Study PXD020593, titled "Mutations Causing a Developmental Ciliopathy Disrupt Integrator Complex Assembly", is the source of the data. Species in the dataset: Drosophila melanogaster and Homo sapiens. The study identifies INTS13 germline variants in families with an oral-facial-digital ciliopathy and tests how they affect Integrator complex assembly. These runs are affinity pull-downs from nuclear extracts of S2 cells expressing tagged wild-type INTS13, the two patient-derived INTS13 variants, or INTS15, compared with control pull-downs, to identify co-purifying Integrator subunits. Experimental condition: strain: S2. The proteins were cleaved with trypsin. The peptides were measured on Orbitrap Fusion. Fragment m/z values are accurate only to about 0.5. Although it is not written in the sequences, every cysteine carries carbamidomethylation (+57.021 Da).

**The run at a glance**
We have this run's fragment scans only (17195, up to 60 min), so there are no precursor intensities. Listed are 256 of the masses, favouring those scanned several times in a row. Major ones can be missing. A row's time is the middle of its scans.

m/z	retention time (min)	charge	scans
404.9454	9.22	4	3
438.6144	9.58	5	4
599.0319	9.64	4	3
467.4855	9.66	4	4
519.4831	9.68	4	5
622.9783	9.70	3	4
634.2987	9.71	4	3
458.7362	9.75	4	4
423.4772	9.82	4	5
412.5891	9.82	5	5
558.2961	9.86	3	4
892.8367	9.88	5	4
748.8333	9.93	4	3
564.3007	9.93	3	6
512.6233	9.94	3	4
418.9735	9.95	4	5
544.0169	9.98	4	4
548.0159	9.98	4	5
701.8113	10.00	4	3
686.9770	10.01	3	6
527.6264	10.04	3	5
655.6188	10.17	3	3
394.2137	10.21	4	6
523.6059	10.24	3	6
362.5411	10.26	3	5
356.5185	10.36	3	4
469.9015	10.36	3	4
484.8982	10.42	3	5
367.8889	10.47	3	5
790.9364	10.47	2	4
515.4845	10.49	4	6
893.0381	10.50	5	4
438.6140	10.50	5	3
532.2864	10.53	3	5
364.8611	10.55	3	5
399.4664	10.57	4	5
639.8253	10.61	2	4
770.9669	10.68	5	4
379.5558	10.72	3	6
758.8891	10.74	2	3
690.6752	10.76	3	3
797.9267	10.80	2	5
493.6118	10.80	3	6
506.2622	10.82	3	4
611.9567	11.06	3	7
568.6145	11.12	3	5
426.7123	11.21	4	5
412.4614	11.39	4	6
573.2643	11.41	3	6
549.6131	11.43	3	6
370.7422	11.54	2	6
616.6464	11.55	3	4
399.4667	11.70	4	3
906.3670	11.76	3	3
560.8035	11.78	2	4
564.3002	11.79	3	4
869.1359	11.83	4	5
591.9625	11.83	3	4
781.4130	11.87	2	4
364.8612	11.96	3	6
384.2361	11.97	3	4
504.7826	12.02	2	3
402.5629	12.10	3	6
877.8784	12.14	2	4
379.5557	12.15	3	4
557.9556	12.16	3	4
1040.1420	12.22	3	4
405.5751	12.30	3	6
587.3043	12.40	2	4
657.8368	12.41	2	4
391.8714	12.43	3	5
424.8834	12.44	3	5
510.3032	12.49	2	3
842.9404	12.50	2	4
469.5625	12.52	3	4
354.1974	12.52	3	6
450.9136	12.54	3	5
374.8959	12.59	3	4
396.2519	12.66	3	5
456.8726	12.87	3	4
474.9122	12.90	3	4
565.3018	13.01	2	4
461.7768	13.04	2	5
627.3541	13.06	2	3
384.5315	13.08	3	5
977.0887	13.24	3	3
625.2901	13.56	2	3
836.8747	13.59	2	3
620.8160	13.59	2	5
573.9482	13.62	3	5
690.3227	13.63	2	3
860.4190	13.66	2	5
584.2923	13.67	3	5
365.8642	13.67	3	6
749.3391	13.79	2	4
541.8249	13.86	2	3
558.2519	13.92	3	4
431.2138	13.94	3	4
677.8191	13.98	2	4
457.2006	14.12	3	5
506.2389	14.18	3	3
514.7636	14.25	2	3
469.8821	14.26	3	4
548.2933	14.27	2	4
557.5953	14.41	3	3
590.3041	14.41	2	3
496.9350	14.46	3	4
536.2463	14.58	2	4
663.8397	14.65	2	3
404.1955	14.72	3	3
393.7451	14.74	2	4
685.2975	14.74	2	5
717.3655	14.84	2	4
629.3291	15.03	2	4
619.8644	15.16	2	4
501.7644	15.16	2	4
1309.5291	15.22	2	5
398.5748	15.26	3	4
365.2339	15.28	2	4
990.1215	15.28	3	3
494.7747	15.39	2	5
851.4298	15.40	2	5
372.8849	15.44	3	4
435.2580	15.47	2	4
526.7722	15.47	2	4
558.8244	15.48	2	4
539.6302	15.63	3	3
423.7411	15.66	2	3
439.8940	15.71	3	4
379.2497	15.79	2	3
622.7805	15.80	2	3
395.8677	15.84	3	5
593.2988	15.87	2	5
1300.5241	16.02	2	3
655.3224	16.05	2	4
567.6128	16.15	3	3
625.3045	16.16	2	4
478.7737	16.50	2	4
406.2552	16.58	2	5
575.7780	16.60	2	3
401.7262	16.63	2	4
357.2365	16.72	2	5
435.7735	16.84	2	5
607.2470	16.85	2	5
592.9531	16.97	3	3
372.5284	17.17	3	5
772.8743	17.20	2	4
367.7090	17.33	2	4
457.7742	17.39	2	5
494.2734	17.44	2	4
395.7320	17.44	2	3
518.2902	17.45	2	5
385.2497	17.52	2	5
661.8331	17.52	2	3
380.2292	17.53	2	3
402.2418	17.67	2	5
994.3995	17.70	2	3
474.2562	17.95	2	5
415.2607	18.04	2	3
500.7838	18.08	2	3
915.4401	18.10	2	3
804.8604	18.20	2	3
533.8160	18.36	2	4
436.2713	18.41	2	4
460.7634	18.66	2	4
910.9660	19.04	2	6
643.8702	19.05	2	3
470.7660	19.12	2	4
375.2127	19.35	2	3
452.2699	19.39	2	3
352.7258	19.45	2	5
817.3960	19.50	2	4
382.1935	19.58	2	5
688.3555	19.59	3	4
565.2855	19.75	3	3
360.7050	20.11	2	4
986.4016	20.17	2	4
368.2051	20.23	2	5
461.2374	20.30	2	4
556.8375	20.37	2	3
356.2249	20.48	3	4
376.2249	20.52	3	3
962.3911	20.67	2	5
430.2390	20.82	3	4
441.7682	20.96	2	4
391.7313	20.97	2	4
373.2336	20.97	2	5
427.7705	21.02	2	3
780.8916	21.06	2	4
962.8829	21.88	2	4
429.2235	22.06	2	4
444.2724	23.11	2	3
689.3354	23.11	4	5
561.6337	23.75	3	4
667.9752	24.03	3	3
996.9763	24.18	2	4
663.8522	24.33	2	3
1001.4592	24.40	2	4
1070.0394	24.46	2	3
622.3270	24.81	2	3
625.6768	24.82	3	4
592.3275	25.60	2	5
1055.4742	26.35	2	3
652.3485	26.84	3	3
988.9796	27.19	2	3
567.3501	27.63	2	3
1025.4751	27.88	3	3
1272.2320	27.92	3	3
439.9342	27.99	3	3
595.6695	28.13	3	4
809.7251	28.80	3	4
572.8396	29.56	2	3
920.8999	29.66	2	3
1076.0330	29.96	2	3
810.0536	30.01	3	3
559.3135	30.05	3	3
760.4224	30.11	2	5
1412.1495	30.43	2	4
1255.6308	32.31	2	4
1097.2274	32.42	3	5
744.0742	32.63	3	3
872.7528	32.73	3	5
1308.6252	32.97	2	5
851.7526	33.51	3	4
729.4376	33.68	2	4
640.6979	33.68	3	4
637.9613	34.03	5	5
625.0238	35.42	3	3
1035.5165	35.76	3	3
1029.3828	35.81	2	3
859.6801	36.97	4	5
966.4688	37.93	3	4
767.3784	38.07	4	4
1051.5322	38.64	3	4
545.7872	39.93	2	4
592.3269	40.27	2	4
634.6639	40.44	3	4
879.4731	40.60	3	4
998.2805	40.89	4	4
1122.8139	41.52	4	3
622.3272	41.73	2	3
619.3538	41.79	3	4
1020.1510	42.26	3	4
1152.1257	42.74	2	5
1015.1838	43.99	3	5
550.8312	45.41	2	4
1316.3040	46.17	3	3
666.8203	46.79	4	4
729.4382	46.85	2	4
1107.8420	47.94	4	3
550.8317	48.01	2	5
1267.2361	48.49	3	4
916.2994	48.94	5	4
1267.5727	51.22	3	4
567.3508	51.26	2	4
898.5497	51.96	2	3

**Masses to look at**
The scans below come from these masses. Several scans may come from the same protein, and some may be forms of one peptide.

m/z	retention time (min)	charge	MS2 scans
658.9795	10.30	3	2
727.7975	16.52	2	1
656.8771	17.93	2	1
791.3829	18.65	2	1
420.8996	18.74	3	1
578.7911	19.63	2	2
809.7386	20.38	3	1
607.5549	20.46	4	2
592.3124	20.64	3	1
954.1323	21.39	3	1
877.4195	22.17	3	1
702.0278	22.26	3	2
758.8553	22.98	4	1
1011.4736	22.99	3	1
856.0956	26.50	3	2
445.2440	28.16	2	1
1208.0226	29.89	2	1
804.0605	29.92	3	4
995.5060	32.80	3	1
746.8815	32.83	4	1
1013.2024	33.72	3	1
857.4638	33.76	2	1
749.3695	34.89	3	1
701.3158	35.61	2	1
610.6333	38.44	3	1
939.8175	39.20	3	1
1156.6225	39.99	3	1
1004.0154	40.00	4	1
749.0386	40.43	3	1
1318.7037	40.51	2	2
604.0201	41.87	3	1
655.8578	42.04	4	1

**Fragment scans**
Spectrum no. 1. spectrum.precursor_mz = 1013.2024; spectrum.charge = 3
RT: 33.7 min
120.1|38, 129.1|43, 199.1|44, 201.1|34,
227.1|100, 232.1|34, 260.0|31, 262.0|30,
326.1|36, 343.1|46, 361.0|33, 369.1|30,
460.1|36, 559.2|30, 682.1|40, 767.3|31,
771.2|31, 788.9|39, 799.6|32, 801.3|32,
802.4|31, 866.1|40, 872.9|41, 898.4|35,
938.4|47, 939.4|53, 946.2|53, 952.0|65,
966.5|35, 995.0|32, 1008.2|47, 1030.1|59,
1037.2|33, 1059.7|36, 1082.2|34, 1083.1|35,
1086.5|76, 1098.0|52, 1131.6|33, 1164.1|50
Explained peaks: 866.1 y15^2, 995.0 y17^2 +EQ, 1030.1 y18^2 +A, 1086.5 y19^2 +L, 952.0 y25^3, 767.3 b7, 120.1 immonium F
Suggested sequence: ALPEVQEVLAEQPLKDLSFNALQQSNR [low, 45%]
Source protein: Methionine--tRNA ligase, cytoplasmic (MetRS, A1ZBE9), if the peptide is right

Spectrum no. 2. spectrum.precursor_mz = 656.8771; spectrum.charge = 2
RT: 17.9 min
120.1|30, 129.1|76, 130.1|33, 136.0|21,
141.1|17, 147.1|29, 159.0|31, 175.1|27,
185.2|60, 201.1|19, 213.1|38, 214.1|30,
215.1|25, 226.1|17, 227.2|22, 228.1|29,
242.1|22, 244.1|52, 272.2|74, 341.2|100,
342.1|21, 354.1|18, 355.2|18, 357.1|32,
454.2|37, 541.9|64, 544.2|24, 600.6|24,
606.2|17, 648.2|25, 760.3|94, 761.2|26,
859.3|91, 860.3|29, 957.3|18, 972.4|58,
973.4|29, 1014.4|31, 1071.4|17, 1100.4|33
Explained peaks: 147.1 y1 +K, 244.1 y2 +P, 544.2 y5 +TAQ, 760.3 y7 +SE, 859.3 y8 +V, 972.4 y9 +L, 1100.4 y10 +Q, 600.6 y11^2 +V, 213.1 b2 +IV, 341.2 b3 +Q, 454.2 b4 +L, 129.1 y1-H2O, 226.1 y2-H2O, 354.1 y3-H2O, 355.2 y3-NH3, 185.2 a2, 761.2 y7 13C, 860.3 y8 13C, 973.4 y9 13C
Suggested sequence: IVQLVSETAQPK [high, 99%]
Source protein: ATP-dependent RNA helicase abstrakt (abs, Q9V3C0)

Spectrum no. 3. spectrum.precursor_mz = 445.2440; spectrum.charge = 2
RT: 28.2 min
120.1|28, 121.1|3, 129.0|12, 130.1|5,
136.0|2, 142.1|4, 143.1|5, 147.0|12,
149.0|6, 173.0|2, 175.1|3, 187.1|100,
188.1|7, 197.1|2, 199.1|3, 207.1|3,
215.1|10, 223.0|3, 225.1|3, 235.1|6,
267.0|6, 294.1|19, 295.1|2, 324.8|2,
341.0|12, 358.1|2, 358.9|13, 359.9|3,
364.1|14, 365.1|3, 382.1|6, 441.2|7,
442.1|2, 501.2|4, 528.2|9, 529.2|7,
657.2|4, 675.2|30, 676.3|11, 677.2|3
Explained peaks: 147.0 y1 +K, 294.1 y2 +F, 441.2 y3 +F, 528.2 y4 +S, 675.2 y5 +F, 215.1 b2 +TI, 129.0 y1-H2O, 657.2 y5-H2O, 197.1 b2-H2O, 187.1 a2, 120.1 immonium F, 442.1 y3 13C, 676.3 y5 13C
Suggested sequence: TIFSFFK [high, 99%]
Source protein: ATP-dependent RNA helicase abstrakt (abs, Q9V3C0)

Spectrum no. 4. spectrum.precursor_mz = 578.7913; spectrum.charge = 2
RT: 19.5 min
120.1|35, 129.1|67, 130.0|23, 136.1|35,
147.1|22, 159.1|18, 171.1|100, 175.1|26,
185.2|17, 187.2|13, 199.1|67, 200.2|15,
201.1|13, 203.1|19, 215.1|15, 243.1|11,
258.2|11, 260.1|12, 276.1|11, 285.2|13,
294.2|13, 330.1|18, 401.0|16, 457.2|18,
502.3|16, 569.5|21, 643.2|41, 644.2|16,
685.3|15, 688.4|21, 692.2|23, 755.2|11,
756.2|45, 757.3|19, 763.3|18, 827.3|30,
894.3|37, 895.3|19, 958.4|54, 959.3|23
Explained peaks: 147.1 y1 +K, 294.2 y2 +M[Oxidation], 457.2 y3 +Y, 643.2 y5 +GE, 756.2 y6 +L, 827.3 y7 +A, 958.4 y8 +M, 199.1 b2 +VV, 330.1 b3 +M, 129.1 y1-H2O, 276.1 y2-H2O, 171.1 a2, 136.1 immonium Y, 644.2 y5 13C, 757.3 y6 13C, 959.3 y8 13C
Suggested sequence: VVMALGEYM[Oxidation]K [high, 99%]
Source protein: Eukaryotic initiation factor 4A (eIF4A, Q02748)

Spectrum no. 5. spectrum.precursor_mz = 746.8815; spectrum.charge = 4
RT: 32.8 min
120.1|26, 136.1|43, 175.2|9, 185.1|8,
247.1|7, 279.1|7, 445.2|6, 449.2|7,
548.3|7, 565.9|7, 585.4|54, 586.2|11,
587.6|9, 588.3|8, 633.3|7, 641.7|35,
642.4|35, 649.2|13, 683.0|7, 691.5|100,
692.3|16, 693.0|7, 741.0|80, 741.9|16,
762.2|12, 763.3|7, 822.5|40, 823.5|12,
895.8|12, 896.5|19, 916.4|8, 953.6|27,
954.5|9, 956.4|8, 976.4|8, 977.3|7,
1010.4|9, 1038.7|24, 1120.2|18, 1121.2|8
Explained peaks: 175.2 y1 +R, 956.4 y8, 585.4 y10^2 +GR, 641.7 y11^2 +L, 691.5 y12^2 +V, 741.0 y13^2 +V, 822.5 y14^2 +Y, 895.8 y15^2 +F, 953.6 y16^2 +D, 1010.4 y17^2 +L, 1038.7 y18^2 +G, 693.0 y18^3, 1120.2 y19^2 +Y, 279.1 b2 +YD, 633.3 b6, 445.2 b4-H2O, 548.3 a5, 120.1 immonium F, 136.1 immonium Y
Suggested sequence: YDPSIGIYGLDFYVVLGRPGYNVNHR [high, 99%]
Source protein: Large ribosomal subunit protein uL5 (RpL11, P46222)

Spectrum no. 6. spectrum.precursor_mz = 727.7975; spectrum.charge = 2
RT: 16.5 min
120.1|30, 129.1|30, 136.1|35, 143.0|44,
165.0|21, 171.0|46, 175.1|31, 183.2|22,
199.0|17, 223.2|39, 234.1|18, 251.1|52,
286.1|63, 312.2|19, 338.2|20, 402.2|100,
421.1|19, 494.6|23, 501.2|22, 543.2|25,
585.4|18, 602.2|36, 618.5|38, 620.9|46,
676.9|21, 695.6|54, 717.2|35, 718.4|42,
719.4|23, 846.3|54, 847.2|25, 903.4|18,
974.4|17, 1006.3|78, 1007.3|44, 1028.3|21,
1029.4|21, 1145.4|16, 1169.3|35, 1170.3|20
Explained peaks: 175.1 y1 +R, 338.2 y2 +Y, 501.2 y3 +Y, 602.2 y4 +T, 717.2 y5 +D, 846.3 y6 +E, 1006.3 y7 +C, 1169.3 y8 +Y, 585.4 y8^2, 171.0 b2 +VA, 286.1 b3 +D, 143.0 a2, 421.1 a4, 136.1 immonium Y, 847.2 y6 13C, 1007.3 y7 13C, 1170.3 y8 13C
Suggested sequence: VADYCEDTYYR [high, 99%]
Source protein: Abelson interacting protein, isoform D (Abi, A0A0B4K774)

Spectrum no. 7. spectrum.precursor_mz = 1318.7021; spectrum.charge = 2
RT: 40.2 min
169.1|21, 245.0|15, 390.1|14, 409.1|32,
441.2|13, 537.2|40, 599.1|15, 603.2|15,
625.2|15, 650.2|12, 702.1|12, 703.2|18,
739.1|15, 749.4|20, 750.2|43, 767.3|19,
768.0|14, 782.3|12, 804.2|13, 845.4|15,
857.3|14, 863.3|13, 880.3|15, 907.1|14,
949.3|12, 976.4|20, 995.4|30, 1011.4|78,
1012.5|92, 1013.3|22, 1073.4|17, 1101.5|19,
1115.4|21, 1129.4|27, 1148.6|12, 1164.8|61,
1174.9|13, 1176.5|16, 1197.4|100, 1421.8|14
Explained peaks: 603.2 y5, 702.1 y6 +V, 1011.4 y9 +PPD, 1148.6 y21^2, 245.0 b2 +ML, 880.3 b8, 863.3 b8-NH3, 976.4 b9-NH3, 625.2 a6
Suggested sequence: MLPPDVQVILLSATM[Oxidation]PPDVLEVSR [fairly high, 90%]
Source protein: Eukaryotic initiation factor 4A (eIF4A, Q02748)

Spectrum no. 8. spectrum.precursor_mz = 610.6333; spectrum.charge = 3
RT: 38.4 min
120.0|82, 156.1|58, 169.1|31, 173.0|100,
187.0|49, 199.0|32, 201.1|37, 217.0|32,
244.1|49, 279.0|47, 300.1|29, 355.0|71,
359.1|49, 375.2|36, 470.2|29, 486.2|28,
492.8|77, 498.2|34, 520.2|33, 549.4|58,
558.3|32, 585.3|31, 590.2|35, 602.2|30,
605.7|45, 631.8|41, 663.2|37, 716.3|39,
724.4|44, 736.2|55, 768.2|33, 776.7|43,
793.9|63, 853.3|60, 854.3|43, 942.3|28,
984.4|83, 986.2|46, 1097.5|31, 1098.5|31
Explained peaks: 156.1 y1 +H, 498.2 y4 +RGE, 724.4 y6 +LL, 853.3 y7 +E, 984.4 y8 +M, 492.8 y8^2, 1097.5 y9 +L, 549.4 y9^2, 605.7 y10^2 +L, 663.2 y11^2 +N, 793.9 y13^2 +DF, 173.0 b2 +DG, 244.1 b3 +A, 359.1 b4 +D, 602.2 b6-H2O, 716.3 b7-NH3, 120.0 immonium F
Suggested sequence: DGADFNLLMELLRGEH [high, 99%]
Source protein: Nuclear hormone receptor FTZ-F1 beta (Hr39, Q05192)

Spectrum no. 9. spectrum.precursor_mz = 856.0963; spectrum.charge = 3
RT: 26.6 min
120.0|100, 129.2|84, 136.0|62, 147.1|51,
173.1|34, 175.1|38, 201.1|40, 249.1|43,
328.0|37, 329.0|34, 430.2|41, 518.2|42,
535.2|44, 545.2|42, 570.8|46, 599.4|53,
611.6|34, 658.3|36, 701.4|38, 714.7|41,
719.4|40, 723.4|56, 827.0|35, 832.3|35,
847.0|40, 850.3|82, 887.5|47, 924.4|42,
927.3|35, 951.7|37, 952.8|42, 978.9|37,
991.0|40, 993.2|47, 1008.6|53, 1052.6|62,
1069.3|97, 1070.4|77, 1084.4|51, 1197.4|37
Explained peaks: 147.1 y1 +K, 430.2 y4 +LGI, 545.2 y5 +D, 658.3 y6 +I, 924.4 y8 +EH, 1052.6 y9 +Q, 1084.4 y20^2, 993.2 b9, 570.8 b10^2 +F, 1197.4 b11 +G, 599.4 b11^2, 701.4 b13^2 +FG, 1069.3 b19^2, 850.3 p-H2O^3, 120.0 immonium F
Suggested sequence: RENFSSTGNFGFGIQEHIDLGIK [high, 99%]
Source protein: Large ribosomal subunit protein uL5 (RpL11, P46222)

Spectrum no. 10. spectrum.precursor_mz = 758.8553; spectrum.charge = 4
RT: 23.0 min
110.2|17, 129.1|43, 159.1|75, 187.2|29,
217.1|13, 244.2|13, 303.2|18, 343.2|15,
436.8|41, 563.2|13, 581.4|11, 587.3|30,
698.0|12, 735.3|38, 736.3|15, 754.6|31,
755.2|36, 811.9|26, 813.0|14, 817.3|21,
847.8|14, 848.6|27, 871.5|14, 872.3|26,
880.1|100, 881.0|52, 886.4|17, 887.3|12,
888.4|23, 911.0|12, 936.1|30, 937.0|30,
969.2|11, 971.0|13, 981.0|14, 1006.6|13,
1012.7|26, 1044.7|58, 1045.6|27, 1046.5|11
Explained peaks: 303.2 y2 +QR, 563.2 y4 +ME, 735.3 y6 +GD, 872.3 y7 +H, 436.8 y7^2, 755.2 y13^2, 811.9 y14^2 +N, 880.1 y15^2 +H, 587.3 y15^3, 698.0 y18^3 +MSI, 817.3 y21^3 +TQE, 936.1 y24^3 +DQL, 343.2 b3 +KVD, 911.0 b24^3, 871.5 y15-H2O^2, 971.0 b17-H2O^2, 1006.6 b18-H2O^2, 110.2 immonium H, 736.3 y6 13C
Suggested sequence: KVDQLTQEMSIHNFTVSAMHGDMEQR [high, 99%]
Source protein: Eukaryotic initiation factor 4A (eIF4A, Q02748)

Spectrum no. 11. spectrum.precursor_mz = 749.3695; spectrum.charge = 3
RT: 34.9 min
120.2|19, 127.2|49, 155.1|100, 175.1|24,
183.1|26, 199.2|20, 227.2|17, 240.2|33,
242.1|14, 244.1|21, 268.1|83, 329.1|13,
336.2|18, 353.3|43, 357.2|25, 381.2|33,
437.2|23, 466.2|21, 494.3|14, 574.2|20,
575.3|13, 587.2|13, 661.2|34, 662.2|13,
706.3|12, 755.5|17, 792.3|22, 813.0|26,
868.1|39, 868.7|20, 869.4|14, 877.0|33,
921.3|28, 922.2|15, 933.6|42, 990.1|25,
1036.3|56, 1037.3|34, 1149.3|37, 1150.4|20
Explained peaks: 175.1 y1 +R, 437.2 y3 +FD, 574.2 y4 +H, 661.2 y5 +S, 792.3 y6 +M, 921.3 y7 +E, 1036.3 y8 +D, 1149.3 y9 +L, 755.5 y12^2 +VNF, 813.0 y13^2 +D, 877.0 y14^2 +Q, 933.6 y15^2 +L, 990.1 y16^2 +L, 155.1 b2 +GP, 268.1 b3 +I, 381.2 b4 +L, 494.3 b5 +L, 240.2 a3, 466.2 a5, 120.2 immonium F, 662.2 y5 13C, 922.2 y7 13C, 1037.3 y8 13C, 1150.4 y9 13C
Suggested sequence: GPILLQDVNFLDEMSHFDR [high, 99%]
Source protein: Catalase (Cat, P17336)

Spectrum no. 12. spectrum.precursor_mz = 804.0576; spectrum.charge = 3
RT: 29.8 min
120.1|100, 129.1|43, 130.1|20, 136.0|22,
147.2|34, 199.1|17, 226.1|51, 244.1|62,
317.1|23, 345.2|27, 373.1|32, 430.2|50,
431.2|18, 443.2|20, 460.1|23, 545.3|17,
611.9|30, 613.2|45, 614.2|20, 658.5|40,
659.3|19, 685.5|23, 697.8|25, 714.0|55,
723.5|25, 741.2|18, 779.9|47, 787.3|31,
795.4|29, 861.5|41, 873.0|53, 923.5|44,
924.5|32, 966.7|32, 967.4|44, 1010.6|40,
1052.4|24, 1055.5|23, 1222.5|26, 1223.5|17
Compared with scan 9, the neutral mass is about 156.12 Da lighter. Shared peaks include scan 9's y1, y4, y5, y6 and y9.
Explained peaks: 147.2 y1 +K, 317.1 y3 +GI, 430.2 y4 +L, 545.3 y5 +D, 658.5 y6 +I, 795.4 y7 +H, 1052.4 y9 +QE, 1222.5 y11 +GI, 611.9 y11^2, 685.5 y12^2 +F, 714.0 y13^2 +G, 787.3 y14^2 +F, 873.0 y16^2 +GN, 923.5 y17^2 +T, 1010.6 y19^2 +SS, 244.1 b2 +EN, 129.1 y1-H2O, 226.1 b2-H2O, 373.1 b3-H2O, 460.1 b4-H2O, 723.5 b7 or y20^3, 967.4 y18^2 or b9-NH3, 120.1 immonium F, 431.2 y4 13C, 659.3 y6 13C, 1223.5 y11 13C
Suggested sequence: ENFSSTGNFGFGIQEHIDLGIK [high, 99%]
Source protein: Large ribosomal subunit protein uL5 (RpL11, P46222)

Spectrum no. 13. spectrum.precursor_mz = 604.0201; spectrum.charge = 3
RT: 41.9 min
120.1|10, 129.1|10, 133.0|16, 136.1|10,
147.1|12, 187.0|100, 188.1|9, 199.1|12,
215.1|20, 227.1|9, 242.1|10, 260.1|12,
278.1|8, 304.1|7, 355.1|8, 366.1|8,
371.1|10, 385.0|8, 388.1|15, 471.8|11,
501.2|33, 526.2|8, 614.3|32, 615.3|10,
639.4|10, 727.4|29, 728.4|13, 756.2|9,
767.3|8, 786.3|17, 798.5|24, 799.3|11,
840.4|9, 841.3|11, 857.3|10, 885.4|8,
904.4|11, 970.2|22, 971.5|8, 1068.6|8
Explained peaks: 147.1 y1 +K, 260.1 y2 +I, 388.1 y3 +Q, 501.2 y4 +L, 614.3 y5 +L, 727.4 y6 +L, 840.4 y7 +L, 1068.6 y9 +DL, 798.5 y13^2, 215.1 b2 +DV, 857.3 b7, 129.1 y1-H2O, 242.1 y2-H2O, 371.1 y3-NH3, 355.1 y6-H2O^2, 187.0 a2, 136.1 immonium Y, 615.3 y5 13C, 728.4 y6 13C
Suggested sequence: DVNYLHDLLLLLQIK [high, 99%]
Source protein: Transcription factor Ken (ken, O77459)

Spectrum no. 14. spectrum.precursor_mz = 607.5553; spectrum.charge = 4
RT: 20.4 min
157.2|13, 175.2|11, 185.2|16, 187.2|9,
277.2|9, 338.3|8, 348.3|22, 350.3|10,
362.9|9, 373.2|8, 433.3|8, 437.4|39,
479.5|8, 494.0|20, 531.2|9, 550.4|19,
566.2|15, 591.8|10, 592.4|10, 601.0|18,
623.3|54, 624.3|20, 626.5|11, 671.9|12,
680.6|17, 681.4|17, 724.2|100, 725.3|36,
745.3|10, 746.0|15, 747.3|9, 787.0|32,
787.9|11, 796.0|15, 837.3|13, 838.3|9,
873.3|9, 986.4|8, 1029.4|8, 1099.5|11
Explained peaks: 175.2 y1 +R, 338.3 y2 +Y, 566.2 y4 +EV, 623.3 y5 +G, 724.2 y6 +T, 362.9 y6^2, 837.3 y7 +I, 350.3 b3 +VLH, 873.3 b8, 986.4 b9 +I, 494.0 b9^2, 601.0 b11^2 +IT, 745.3 b13^2 +CE, 796.0 b14^2 +T, 531.2 b14^3, 157.2 y1-H2O, 591.8 b11-H2O^2, 671.9 b12-H2O^2, 787.0 b14-H2O^2, 185.2 a2, 437.4 y3 or b8^2, 550.4 b10^2 or b5, 624.3 y5 13C, 725.3 y6 13C, 838.3 y7 13C
Suggested sequence: VLHEAEGHIITCETITGEVYR [high, 99%]
Source protein: Small nuclear ribonucleoprotein Sm D3 (SmD3, O44437)

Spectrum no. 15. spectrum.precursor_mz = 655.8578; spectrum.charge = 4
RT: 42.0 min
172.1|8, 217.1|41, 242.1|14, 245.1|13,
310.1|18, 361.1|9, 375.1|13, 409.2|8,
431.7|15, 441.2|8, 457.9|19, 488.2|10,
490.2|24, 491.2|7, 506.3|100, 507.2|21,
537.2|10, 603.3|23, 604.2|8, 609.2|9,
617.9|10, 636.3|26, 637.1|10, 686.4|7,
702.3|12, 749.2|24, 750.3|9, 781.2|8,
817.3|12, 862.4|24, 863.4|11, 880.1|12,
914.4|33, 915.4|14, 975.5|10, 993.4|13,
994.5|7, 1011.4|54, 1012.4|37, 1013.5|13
Compared with scan 7, the neutral mass is about 15.99 Da lighter. The peaks in common include scan 7's b2, y5, y6 and y9.
Explained peaks: 361.1 y3 +VSR, 490.2 y4 +E, 603.3 y5 +L, 702.3 y6 +V, 817.3 y7 +D, 409.2 y7^2, 914.4 y8 +P, 457.9 y8^2, 1011.4 y9 +P, 506.3 y9^2, 245.1 b2 +ML, 781.2 b7, 993.4 b9 +VI, 217.1 a2, 975.5 b9-H2O or y18-H2O^2, 491.2 y4 13C, 604.2 y5 13C, 915.4 y8 13C, 1012.4 y9 13C
Suggested sequence: MLPPDVQVILLSATMPPDVLEVSR [fairly high, 90%]
Source protein: Eukaryotic initiation factor 4A (eIF4A, Q02748)

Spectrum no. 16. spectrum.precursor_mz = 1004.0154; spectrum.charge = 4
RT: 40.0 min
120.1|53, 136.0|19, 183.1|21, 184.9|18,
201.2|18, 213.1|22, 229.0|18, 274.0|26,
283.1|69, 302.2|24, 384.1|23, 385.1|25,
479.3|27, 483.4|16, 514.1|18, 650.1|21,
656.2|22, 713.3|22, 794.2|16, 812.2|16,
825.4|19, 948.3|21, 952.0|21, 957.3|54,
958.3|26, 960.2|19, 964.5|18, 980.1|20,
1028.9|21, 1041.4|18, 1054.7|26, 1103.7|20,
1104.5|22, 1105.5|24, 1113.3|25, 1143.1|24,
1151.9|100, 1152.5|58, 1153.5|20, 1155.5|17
Explained peaks: 957.3 y8, 479.3 y8^2, 1104.5 y9 +F, 980.1 y16^2, 1151.9 y19^2 +PVF, 656.2 b5, 713.3 b6 +G, 812.2 b7 +V, 1113.3 b9 +WD, 794.2 b7-H2O, 283.1 a2, 384.1 a3, 120.1 immonium F, 136.0 immonium Y, 958.3 y8 13C
Suggested sequence: FYTEDGVWDLVGNNTPVFFIRDPILFPSFIHTQK [low, 60%]
Source protein: Catalase (Cat, P17336), if the peptide is right

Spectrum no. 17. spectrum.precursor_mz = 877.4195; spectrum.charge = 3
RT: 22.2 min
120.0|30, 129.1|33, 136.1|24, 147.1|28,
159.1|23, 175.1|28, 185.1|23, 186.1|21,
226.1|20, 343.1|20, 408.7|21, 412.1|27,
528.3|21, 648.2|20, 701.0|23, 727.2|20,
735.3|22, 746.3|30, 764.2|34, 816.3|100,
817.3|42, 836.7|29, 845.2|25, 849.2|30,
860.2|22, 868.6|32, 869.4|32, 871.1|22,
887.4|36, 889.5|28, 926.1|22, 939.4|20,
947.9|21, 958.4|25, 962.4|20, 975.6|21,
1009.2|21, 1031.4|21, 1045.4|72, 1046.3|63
Explained peaks: 147.1 y1 +K, 816.3 y8, 408.7 y8^2, 887.4 y9 +A, 958.4 y10 +A, 1045.4 y11 +S, 746.3 b8, 962.4 b10 +DT, 836.7 b17^2, 129.1 y1-H2O, 343.1 y4-NH3, 1031.4 a11, 817.3 y8 13C
Suggested sequence: GSSDTAQVDTPAIENVSAAPETEAAAK [fairly high, 90%]
Source protein: LD45254p (anon-WO0118547.398, Q9V9U3)

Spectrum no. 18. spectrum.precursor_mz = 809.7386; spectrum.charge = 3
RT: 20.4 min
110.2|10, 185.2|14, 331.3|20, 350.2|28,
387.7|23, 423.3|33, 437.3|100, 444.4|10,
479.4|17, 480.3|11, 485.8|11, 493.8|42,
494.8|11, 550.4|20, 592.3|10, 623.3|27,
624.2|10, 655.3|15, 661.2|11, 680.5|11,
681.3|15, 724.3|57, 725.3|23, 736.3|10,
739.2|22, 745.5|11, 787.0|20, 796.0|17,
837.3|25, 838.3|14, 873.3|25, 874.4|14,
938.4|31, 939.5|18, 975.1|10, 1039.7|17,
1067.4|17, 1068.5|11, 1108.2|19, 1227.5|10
Same neutral mass as scan 14, in a different charge state and at about the same time. Shared peaks include scan 14's b3, b8, b9^2, b13^2, b14^2, y5, y6 and y7.
Explained peaks: 437.3 y3 +VYR, 623.3 y5 +GE, 724.3 y6 +T, 837.3 y7 +I, 938.4 y8 +T, 1067.4 y9 +E, 1227.5 y10 +C, 975.1 y17^2, 1039.7 y18^2 +E, 1108.2 y19^2 +H, 739.2 y19^3, 350.2 b3 +VLH, 479.4 b4 +E, 736.3 b7 +AEG, 873.3 b8 +H, 493.8 b9^2 +I, 681.3 b12^2 +ITC, 745.5 b13^2 +E, 796.0 b14^2 +T, 661.2 b6-H2O, 787.0 b14-H2O^2, 185.2 a2, 550.4 b10^2 or b5, 110.2 immonium H, 624.2 y5 13C, 725.3 y6 13C, 838.3 y7 13C, 874.4 b8 13C, 1068.5 y9 13C
Suggested sequence: VLHEAEGHIITCETITGEVYR [high, 99%]
Source protein: Small nuclear ribonucleoprotein Sm D3 (SmD3, O44437)

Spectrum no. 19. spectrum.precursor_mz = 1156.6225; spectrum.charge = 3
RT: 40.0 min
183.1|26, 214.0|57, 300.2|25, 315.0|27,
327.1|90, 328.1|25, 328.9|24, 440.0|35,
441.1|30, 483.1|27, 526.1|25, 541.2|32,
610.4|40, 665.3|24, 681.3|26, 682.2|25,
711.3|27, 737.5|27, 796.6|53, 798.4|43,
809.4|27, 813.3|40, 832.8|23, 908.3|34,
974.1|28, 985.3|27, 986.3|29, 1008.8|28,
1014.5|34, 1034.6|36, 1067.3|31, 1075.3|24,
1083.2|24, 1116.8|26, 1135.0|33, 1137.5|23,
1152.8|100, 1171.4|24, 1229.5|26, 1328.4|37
Explained peaks: 908.3 y8, 985.3 y18^2, 1034.6 y19^2 +V, 1328.4 y24^2, 214.0 b2 +NV, 327.1 b3 +L, 541.2 b5 +IT, 1008.8 b19^2, 681.3 b7-H2O
Suggested sequence: NVLITSALPYVNNVPHLGNIIGCVLSADIYAR as its M+1 isotope [fairly high, 90%]
Source protein: Methionine--tRNA ligase, cytoplasmic (MetRS, A1ZBE9)

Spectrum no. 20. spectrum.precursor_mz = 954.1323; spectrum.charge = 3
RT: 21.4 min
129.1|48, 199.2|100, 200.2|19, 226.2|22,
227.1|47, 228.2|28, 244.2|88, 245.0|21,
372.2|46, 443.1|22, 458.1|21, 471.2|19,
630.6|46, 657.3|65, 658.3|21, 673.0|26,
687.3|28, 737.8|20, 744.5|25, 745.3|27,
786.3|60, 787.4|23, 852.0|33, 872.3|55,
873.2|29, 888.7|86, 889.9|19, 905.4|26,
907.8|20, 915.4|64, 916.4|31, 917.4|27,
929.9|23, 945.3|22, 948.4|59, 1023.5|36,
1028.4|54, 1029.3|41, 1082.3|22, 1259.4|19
Explained peaks: 244.2 y2 +PK, 372.2 y3 +K, 471.2 y4 +V, 657.3 y6 +GE, 786.3 y7 +E, 915.4 y8 +E, 458.1 y8^2, 1028.4 y9 +L, 745.3 y13^2, 1023.5 y18^2, 227.1 b2 +LI, 1259.4 b11, 630.6 b11^2, 744.5 b13^2 +ID, 905.4 b24^3, 129.1 y1-H2O, 226.2 y2-H2O, 199.2 a2, 687.3 b6 or y12^2, 948.4 p-H2O^3, 658.3 y6 13C, 787.4 y7 13C, 1029.3 y9 13C
Suggested sequence: LIEETTKDVDDIDESELEEGEVKPK [high, 99%]
Source protein: LD26477p (Vostok, Q7K4R2)

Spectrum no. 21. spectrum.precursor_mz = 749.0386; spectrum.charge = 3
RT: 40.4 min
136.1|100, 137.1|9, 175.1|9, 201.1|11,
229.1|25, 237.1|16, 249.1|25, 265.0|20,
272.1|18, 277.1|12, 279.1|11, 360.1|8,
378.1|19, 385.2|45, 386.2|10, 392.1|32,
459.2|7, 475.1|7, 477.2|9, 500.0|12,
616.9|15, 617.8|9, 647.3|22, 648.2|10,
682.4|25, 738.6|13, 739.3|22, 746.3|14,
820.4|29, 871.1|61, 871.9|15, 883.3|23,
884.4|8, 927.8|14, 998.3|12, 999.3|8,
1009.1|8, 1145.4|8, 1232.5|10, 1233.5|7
Explained peaks: 175.1 y1 +R, 272.1 y2 +P, 385.2 y3 +I, 647.3 y5 +FD, 746.3 y6 +V, 883.3 y7 +H, 998.3 y8 +D, 500.0 y8^2, 1145.4 y9 +F, 1232.5 y10 +S, 616.9 y10^2, 682.4 y11^2 +M, 739.3 y12^2 +L, 820.4 y13^2 +Y, 871.1 y14^2 +T, 927.8 y15^2 +I, 1009.1 y16^2 +Y, 229.1 b2 +LD, 392.1 b3 +Y, 201.1 a2, 477.2 a4, 136.1 immonium Y, 386.2 y3 13C, 648.2 y5 13C, 884.4 y7 13C, 999.3 y8 13C, 1233.5 y10 13C
Suggested sequence: LDYITYLMSFDHVFDIPR [high, 99%]
Source protein: Splicing factor 3A subunit 3 (noi, O46106)

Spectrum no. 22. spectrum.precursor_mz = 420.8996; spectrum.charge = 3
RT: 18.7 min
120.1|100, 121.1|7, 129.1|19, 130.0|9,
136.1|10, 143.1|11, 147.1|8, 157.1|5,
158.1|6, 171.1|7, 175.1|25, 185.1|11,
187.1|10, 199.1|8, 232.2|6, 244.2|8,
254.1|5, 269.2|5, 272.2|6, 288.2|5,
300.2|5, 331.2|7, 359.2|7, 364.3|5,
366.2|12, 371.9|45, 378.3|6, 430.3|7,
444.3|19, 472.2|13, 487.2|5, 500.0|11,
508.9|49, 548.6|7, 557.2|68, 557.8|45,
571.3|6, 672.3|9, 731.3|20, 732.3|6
Explained peaks: 175.1 y1 +R, 288.2 y2 +L, 359.2 y3 +A, 244.2 y4^2 +Q, 731.3 y6 +PF, 366.2 y6^2, 444.3 y7^2 +R, 508.9 y8^2 +E, 557.2 y9^2 +P, 371.9 y9^3, 157.1 y1-H2O, 158.1 y1-NH3, 500.0 y8-H2O^2, 120.1 immonium F, 732.3 y6 13C
Suggested sequence: FPERPFQALR [high, 99%]
Source protein: SD08423p (tth, Q9VYA9)

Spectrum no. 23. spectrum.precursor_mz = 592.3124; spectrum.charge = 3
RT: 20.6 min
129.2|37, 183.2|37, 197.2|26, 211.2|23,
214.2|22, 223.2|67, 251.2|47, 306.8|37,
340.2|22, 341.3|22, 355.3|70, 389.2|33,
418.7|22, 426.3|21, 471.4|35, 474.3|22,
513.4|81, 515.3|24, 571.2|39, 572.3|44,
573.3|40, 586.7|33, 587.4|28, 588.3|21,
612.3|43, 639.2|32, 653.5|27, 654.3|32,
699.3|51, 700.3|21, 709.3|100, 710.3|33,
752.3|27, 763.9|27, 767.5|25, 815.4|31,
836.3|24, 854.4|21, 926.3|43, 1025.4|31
Explained peaks: -
Suggested sequence: none found

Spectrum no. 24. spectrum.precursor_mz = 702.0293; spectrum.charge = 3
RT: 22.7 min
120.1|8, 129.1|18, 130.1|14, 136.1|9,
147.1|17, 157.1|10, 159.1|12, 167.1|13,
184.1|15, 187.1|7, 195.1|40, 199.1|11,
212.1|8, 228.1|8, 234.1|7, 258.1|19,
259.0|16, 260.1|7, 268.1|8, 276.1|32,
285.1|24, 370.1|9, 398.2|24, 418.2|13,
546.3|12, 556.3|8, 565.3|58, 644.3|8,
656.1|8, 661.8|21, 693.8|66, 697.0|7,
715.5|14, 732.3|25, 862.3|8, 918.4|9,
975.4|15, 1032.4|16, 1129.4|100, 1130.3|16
Explained peaks: 147.1 y1 +K, 195.1 y3^2 +QL, 732.3 y7, 975.4 y10 +ATA, 268.1 b3 +VAP, 1129.4 b10, 565.3 b10^2, 129.1 y1-H2O, 370.1 y3-H2O, 644.3 y6-NH3, 556.3 b10-H2O^2, 136.1 immonium Y, 159.1 immonium W, 1130.3 b10 13C
Suggested sequence: VAPPQSWYEAATAATTAQLK [fairly high, 90%]

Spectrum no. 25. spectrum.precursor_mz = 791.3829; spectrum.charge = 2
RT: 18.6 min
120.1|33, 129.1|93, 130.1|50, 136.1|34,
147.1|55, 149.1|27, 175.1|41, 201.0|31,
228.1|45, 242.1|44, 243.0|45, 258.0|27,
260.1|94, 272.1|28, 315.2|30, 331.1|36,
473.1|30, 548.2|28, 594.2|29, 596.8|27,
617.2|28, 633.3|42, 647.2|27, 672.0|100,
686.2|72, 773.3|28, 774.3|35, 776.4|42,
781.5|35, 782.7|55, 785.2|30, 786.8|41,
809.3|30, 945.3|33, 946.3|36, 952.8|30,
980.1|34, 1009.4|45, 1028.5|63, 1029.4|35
Explained peaks: 147.1 y1 +K, 1009.4 y8, 260.1 b2 +MQ, 331.1 b3 +A, 129.1 y1-H2O, 258.0 y2-NH3, 617.2 y10-H2O^2, 242.1 b2-H2O, 243.0 b2-NH3, 782.7 p-H2O^2, 136.1 immonium Y
Suggested sequence: MQAEIESYQNLQK [fairly high, 90%]
Source protein: Probable prefoldin subunit 6 (Pfdn6, Q9VW56)

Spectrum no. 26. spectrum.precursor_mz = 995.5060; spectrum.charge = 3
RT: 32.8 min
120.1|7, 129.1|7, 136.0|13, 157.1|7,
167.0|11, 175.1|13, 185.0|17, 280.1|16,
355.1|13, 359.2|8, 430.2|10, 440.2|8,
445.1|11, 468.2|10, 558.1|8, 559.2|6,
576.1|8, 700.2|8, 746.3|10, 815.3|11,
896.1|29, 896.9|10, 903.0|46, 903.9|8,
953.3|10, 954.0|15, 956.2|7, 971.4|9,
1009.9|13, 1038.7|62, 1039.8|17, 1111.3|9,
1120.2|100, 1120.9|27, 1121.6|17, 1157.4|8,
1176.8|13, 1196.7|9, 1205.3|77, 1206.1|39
The same neutral mass as scan 5, at another charge and at about the same time. Shared peaks include that scan's y1, y8, y15^2, y16^2, y17^2, y18^2 and y19^2.
Explained peaks: 175.1 y1 +R, 430.2 y7^2, 956.2 y8 +P, 896.1 y15^2, 953.3 y16^2 +D, 1009.9 y17^2 +L, 1038.7 y18^2 +G, 1120.2 y19^2 +Y, 1176.8 y20^2 +I, 1205.3 y21^2 +G, 903.0 y24^3 +PSI, 576.1 b5, 746.3 b7 +GI, 445.1 b4-H2O, 558.1 b5-H2O, 120.1 immonium F, 136.0 immonium Y
Suggested sequence: YDPSIGIYGLDFYVVLGRPGYNVNHR [fairly high, 90%]
Source protein: Large ribosomal subunit protein uL5 (RpL11, P46222)

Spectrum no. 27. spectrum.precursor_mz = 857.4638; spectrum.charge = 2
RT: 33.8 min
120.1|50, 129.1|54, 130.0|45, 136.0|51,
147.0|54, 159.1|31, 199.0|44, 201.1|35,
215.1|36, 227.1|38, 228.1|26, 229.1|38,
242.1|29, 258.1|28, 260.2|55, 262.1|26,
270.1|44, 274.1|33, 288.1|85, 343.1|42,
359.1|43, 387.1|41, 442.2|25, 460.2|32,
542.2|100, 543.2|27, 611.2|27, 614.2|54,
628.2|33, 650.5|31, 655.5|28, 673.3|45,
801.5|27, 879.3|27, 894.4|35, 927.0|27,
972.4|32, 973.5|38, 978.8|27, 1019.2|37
Explained peaks: 147.0 y1 +K, 542.2 y5, 673.3 y6 +M, 972.4 y9 +IVS, 288.1 b3 +[Acetyl]-SSA, 387.1 b4 +V, 614.2 b6 +NI, 129.1 y1-H2O, 655.5 y12-H2O^2, 199.0 b2-H2O, 270.1 b3-H2O, 260.2 a3, 543.2 y5 13C
Suggested sequence: [Acetyl]-SSAVNIQIVSMPNLAK [high, 99%]
Source protein: SD08423p (tth, Q9VYA9)

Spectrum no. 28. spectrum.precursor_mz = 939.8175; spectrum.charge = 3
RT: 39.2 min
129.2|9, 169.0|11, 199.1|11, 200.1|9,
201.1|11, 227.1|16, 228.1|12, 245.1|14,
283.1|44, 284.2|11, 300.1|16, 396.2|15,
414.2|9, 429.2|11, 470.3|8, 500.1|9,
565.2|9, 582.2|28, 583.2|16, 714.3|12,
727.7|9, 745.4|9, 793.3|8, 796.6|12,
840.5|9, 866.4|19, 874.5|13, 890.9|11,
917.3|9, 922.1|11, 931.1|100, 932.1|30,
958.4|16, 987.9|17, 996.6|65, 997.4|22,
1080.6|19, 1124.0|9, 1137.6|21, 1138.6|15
Explained peaks: 245.1 y2 +LI, 227.1 b2 +IL, 470.3 b4 +KD, 840.5 b7 +IEQ, 745.4 b12^2, 866.4 b14^2 +IE, 931.1 b15^2 +E, 996.6 b16^2 +M, 1080.6 b18^2 +PA, 1137.6 b19^2 +N, 796.6 b20^3 +I, 283.1 b5-H2O^2, 922.1 b15-H2O^2, 199.1 a2
Suggested sequence: ILKDIEQFYHTTIEEMPANIADLI [high, 99%]
Source protein: Eukaryotic initiation factor 4A (eIF4A, Q02748)

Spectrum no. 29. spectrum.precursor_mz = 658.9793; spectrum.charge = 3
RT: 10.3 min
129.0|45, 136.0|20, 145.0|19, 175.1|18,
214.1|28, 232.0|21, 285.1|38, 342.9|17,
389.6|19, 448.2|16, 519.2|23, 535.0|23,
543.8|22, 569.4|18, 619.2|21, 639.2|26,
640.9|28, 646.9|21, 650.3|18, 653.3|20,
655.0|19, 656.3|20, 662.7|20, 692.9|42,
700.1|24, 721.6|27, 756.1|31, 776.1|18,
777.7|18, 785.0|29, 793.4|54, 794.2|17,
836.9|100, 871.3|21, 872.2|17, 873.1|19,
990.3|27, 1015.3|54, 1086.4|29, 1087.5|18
Explained peaks: 175.1 y1 +R, 448.2 y4 +SSV, 519.2 y5 +A, 656.3 y6 +H, 871.3 y8 +NT, 1015.3 y10 +GS, 1086.4 y11 +A, 692.9 y14^2 +ANL, 721.6 y15^2 +G, 793.4 y17^2 +GS, 836.9 y18^2 +S, 145.0 b2 +SG, 232.0 b3 +S, 776.1 b10, 639.2 y6-NH3, 214.1 b3-H2O, 285.1 b4-H2O, 543.8 y11^2 or b14-H2O^2, 653.3 p-H2O^3, 1087.5 y11 13C
Suggested sequence: SGSASGSGANLAGSNTHASSVR [high, 99%]
Source protein: Transcription factor Ken (ken, O77459)

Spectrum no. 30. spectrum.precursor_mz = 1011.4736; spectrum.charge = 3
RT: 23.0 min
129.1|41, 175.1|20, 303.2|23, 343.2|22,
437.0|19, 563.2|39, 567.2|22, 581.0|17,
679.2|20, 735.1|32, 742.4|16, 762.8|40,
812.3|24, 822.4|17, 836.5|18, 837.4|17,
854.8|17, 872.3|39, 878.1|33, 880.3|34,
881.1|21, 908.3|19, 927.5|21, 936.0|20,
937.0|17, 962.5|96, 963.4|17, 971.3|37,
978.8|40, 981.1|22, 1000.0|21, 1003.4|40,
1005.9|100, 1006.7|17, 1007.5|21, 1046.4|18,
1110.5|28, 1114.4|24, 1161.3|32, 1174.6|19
The same neutral mass as scan 10, in a different charge state and at about the same time. Shared peaks include scan 10's b3, y2, y4, y6, y7, y14^2, y15^2 and y24^3.
Explained peaks: 175.1 y1 +R, 303.2 y2 +Q, 563.2 y4 +ME, 735.1 y6 +GD, 872.3 y7 +H, 1003.4 y8 +M, 1161.3 y10 +SA, 812.3 y14^2, 880.3 y15^2 +H, 1046.4 y18^2 +MSI, 1110.5 y19^2 +E, 1174.6 y20^2 +Q, 854.8 y22^3 +LT, 936.0 y24^3 +DQ, 343.2 b3 +KVD, 762.8 b13^2, 836.5 b14^2 +F, 567.2 b5-NH3, 878.1 b15-H2O^2, 927.5 b16-H2O^2, 1006.7 b18-H2O^2
Suggested sequence: KVDQLTQEMSIHNFTVSAMHGDMEQR [high, 99%]
Source protein: Eukaryotic initiation factor 4A (eIF4A, Q02748)

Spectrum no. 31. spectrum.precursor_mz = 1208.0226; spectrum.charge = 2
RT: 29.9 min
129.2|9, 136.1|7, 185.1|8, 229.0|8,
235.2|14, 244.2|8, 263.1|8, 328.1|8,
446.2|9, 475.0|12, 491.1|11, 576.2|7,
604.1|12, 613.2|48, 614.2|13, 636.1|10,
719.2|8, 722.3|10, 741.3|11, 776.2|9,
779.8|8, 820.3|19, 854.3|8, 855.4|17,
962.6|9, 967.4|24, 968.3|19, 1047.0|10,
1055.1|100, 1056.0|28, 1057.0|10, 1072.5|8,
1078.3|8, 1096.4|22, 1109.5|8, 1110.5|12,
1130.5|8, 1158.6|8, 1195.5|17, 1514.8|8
Explained peaks: 475.0 y5, 604.1 y6 +E, 719.2 y7 +D, 820.3 y8 +T, 967.4 y9 +F, 1096.4 y10 +E, 1195.5 y11 +V, 1158.6 y21^2, 263.1 b2 +VY, 491.1 b4 +NN, 328.1 y4-H2O, 1078.3 y10-H2O, 235.2 a2, 136.1 immonium Y
Suggested sequence: VYNNPDDMSALVEFTDEEGGGR [fairly high, 90%]
Source protein: Splicing factor 3A subunit 3 (noi, O46106)

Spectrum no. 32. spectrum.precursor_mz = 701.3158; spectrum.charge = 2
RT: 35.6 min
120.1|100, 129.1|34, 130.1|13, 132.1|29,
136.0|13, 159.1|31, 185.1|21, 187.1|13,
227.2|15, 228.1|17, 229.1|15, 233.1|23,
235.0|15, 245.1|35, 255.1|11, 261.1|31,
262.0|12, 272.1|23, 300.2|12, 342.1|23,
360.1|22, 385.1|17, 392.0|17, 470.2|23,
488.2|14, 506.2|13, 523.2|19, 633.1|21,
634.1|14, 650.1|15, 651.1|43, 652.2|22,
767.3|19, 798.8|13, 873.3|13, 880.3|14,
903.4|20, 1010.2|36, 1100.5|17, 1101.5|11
Explained peaks: 132.1 y1 +L, 245.1 y2 +L, 392.0 y3 +F, 261.1 b2 +EM, 360.1 b3 +V, 488.2 b4 +Q, 651.1 b5 +Y, 1010.2 b8 +DED, 227.2 y2-H2O, 342.1 b3-H2O, 470.2 b4-H2O, 633.1 b5-H2O, 233.1 a2, 120.1 immonium F, 136.0 immonium Y, 652.2 b5 13C
Suggested sequence: EMVQYDEDFLL [high, 99%]
Source protein: Negative elongation factor E (Nelf-E, P92204)

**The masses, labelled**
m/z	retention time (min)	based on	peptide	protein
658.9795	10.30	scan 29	SGSASGSGANLAGSNTHASSVR	ken
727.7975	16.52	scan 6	VADYCEDTYYR	Abi
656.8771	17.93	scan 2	IVQLVSETAQPK	abs
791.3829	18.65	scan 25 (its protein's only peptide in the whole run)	MQAEIESYQNLQK	Pfdn6 (rests on one peptide)
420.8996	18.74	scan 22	FPERPFQALR	tth
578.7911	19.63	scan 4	VVMALGEYM[Oxidation]K	eIF4A
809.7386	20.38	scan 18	VLHEAEGHIITCETITGEVYR	SmD3
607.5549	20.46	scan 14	VLHEAEGHIITCETITGEVYR	SmD3
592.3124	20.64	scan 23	unknown	-
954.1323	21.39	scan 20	LIEETTKDVDDIDESELEEGEVKPK	Vostok
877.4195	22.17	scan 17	GSSDTAQVDTPAIENVSAAPETEAAAK	LD45254p (Q9V9U3)
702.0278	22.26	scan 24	VAPPQSWYEAATAATTAQLK	-
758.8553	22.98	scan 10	KVDQLTQEMSIHNFTVSAMHGDMEQR	eIF4A
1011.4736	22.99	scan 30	KVDQLTQEMSIHNFTVSAMHGDMEQR	eIF4A
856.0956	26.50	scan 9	RENFSSTGNFGFGIQEHIDLGIK	RpL11
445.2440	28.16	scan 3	TIFSFFK	abs
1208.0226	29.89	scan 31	VYNNPDDMSALVEFTDEEGGGR	noi
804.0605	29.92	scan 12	ENFSSTGNFGFGIQEHIDLGIK	RpL11
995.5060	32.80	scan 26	YDPSIGIYGLDFYVVLGRPGYNVNHR	RpL11
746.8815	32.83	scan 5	YDPSIGIYGLDFYVVLGRPGYNVNHR	RpL11
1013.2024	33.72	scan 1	ALPEVQEVLAEQPLKDLSFNALQQSNR (only a guess)	MetRS, if the peptide is right
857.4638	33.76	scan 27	[Acetyl]-SSAVNIQIVSMPNLAK	tth
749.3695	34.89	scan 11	GPILLQDVNFLDEMSHFDR	Cat
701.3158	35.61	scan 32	EMVQYDEDFLL	Nelf-E
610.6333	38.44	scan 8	DGADFNLLMELLRGEH	Hr39
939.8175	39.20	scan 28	ILKDIEQFYHTTIEEMPANIADLI	eIF4A
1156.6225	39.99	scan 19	NVLITSALPYVNNVPHLGNIIGCVLSADIYAR as its M+1 isotope	MetRS
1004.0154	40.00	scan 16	FYTEDGVWDLVGNNTPVFFIRDPILFPSFIHTQK (uncertain)	Cat, if the peptide is right
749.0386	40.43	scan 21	LDYITYLMSFDHVFDIPR	noi
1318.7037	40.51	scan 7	MLPPDVQVILLSATM[Oxidation]PPDVLEVSR	eIF4A
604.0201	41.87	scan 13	DVNYLHDLLLLLQIK	ken
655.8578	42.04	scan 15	MLPPDVQVILLSATMPPDVLEVSR	eIF4A

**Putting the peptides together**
- Scans 2 and 3: 2 peptides of ATP-dependent RNA helicase abstrakt (abs, Q9V3C0). These scans cover residues 44-55 and 356-362 of its 619 residues.
- Scans 4, 7, 10, 15, 28 and 30: 4 peptides of Eukaryotic initiation factor 4A (eIF4A, Q02748). These scans cover residues 117-126, 199-222, 281-306 and 380-403 of its 403 residues.
- Scans 5, 9, 12 and 26: 3 peptides of Large ribosomal subunit protein uL5 (RpL11, P46222). These scans cover residues 101-149 of its 184 residues.
- Scans 13 and 29: 2 peptides of Transcription factor Ken (ken, O77459). These scans cover residues 103-117 and 477-498 of its 601 residues.
- Scans 21 and 31: 2 peptides of Splicing factor 3A subunit 3 (noi, O46106). These scans cover residues 116-137 and 157-174 of its 503 residues.
- Scans 22 and 27: 2 peptides of SD08423p (tth, Q9VYA9). These scans cover residues 2-17 and 104-113 of its 428 residues.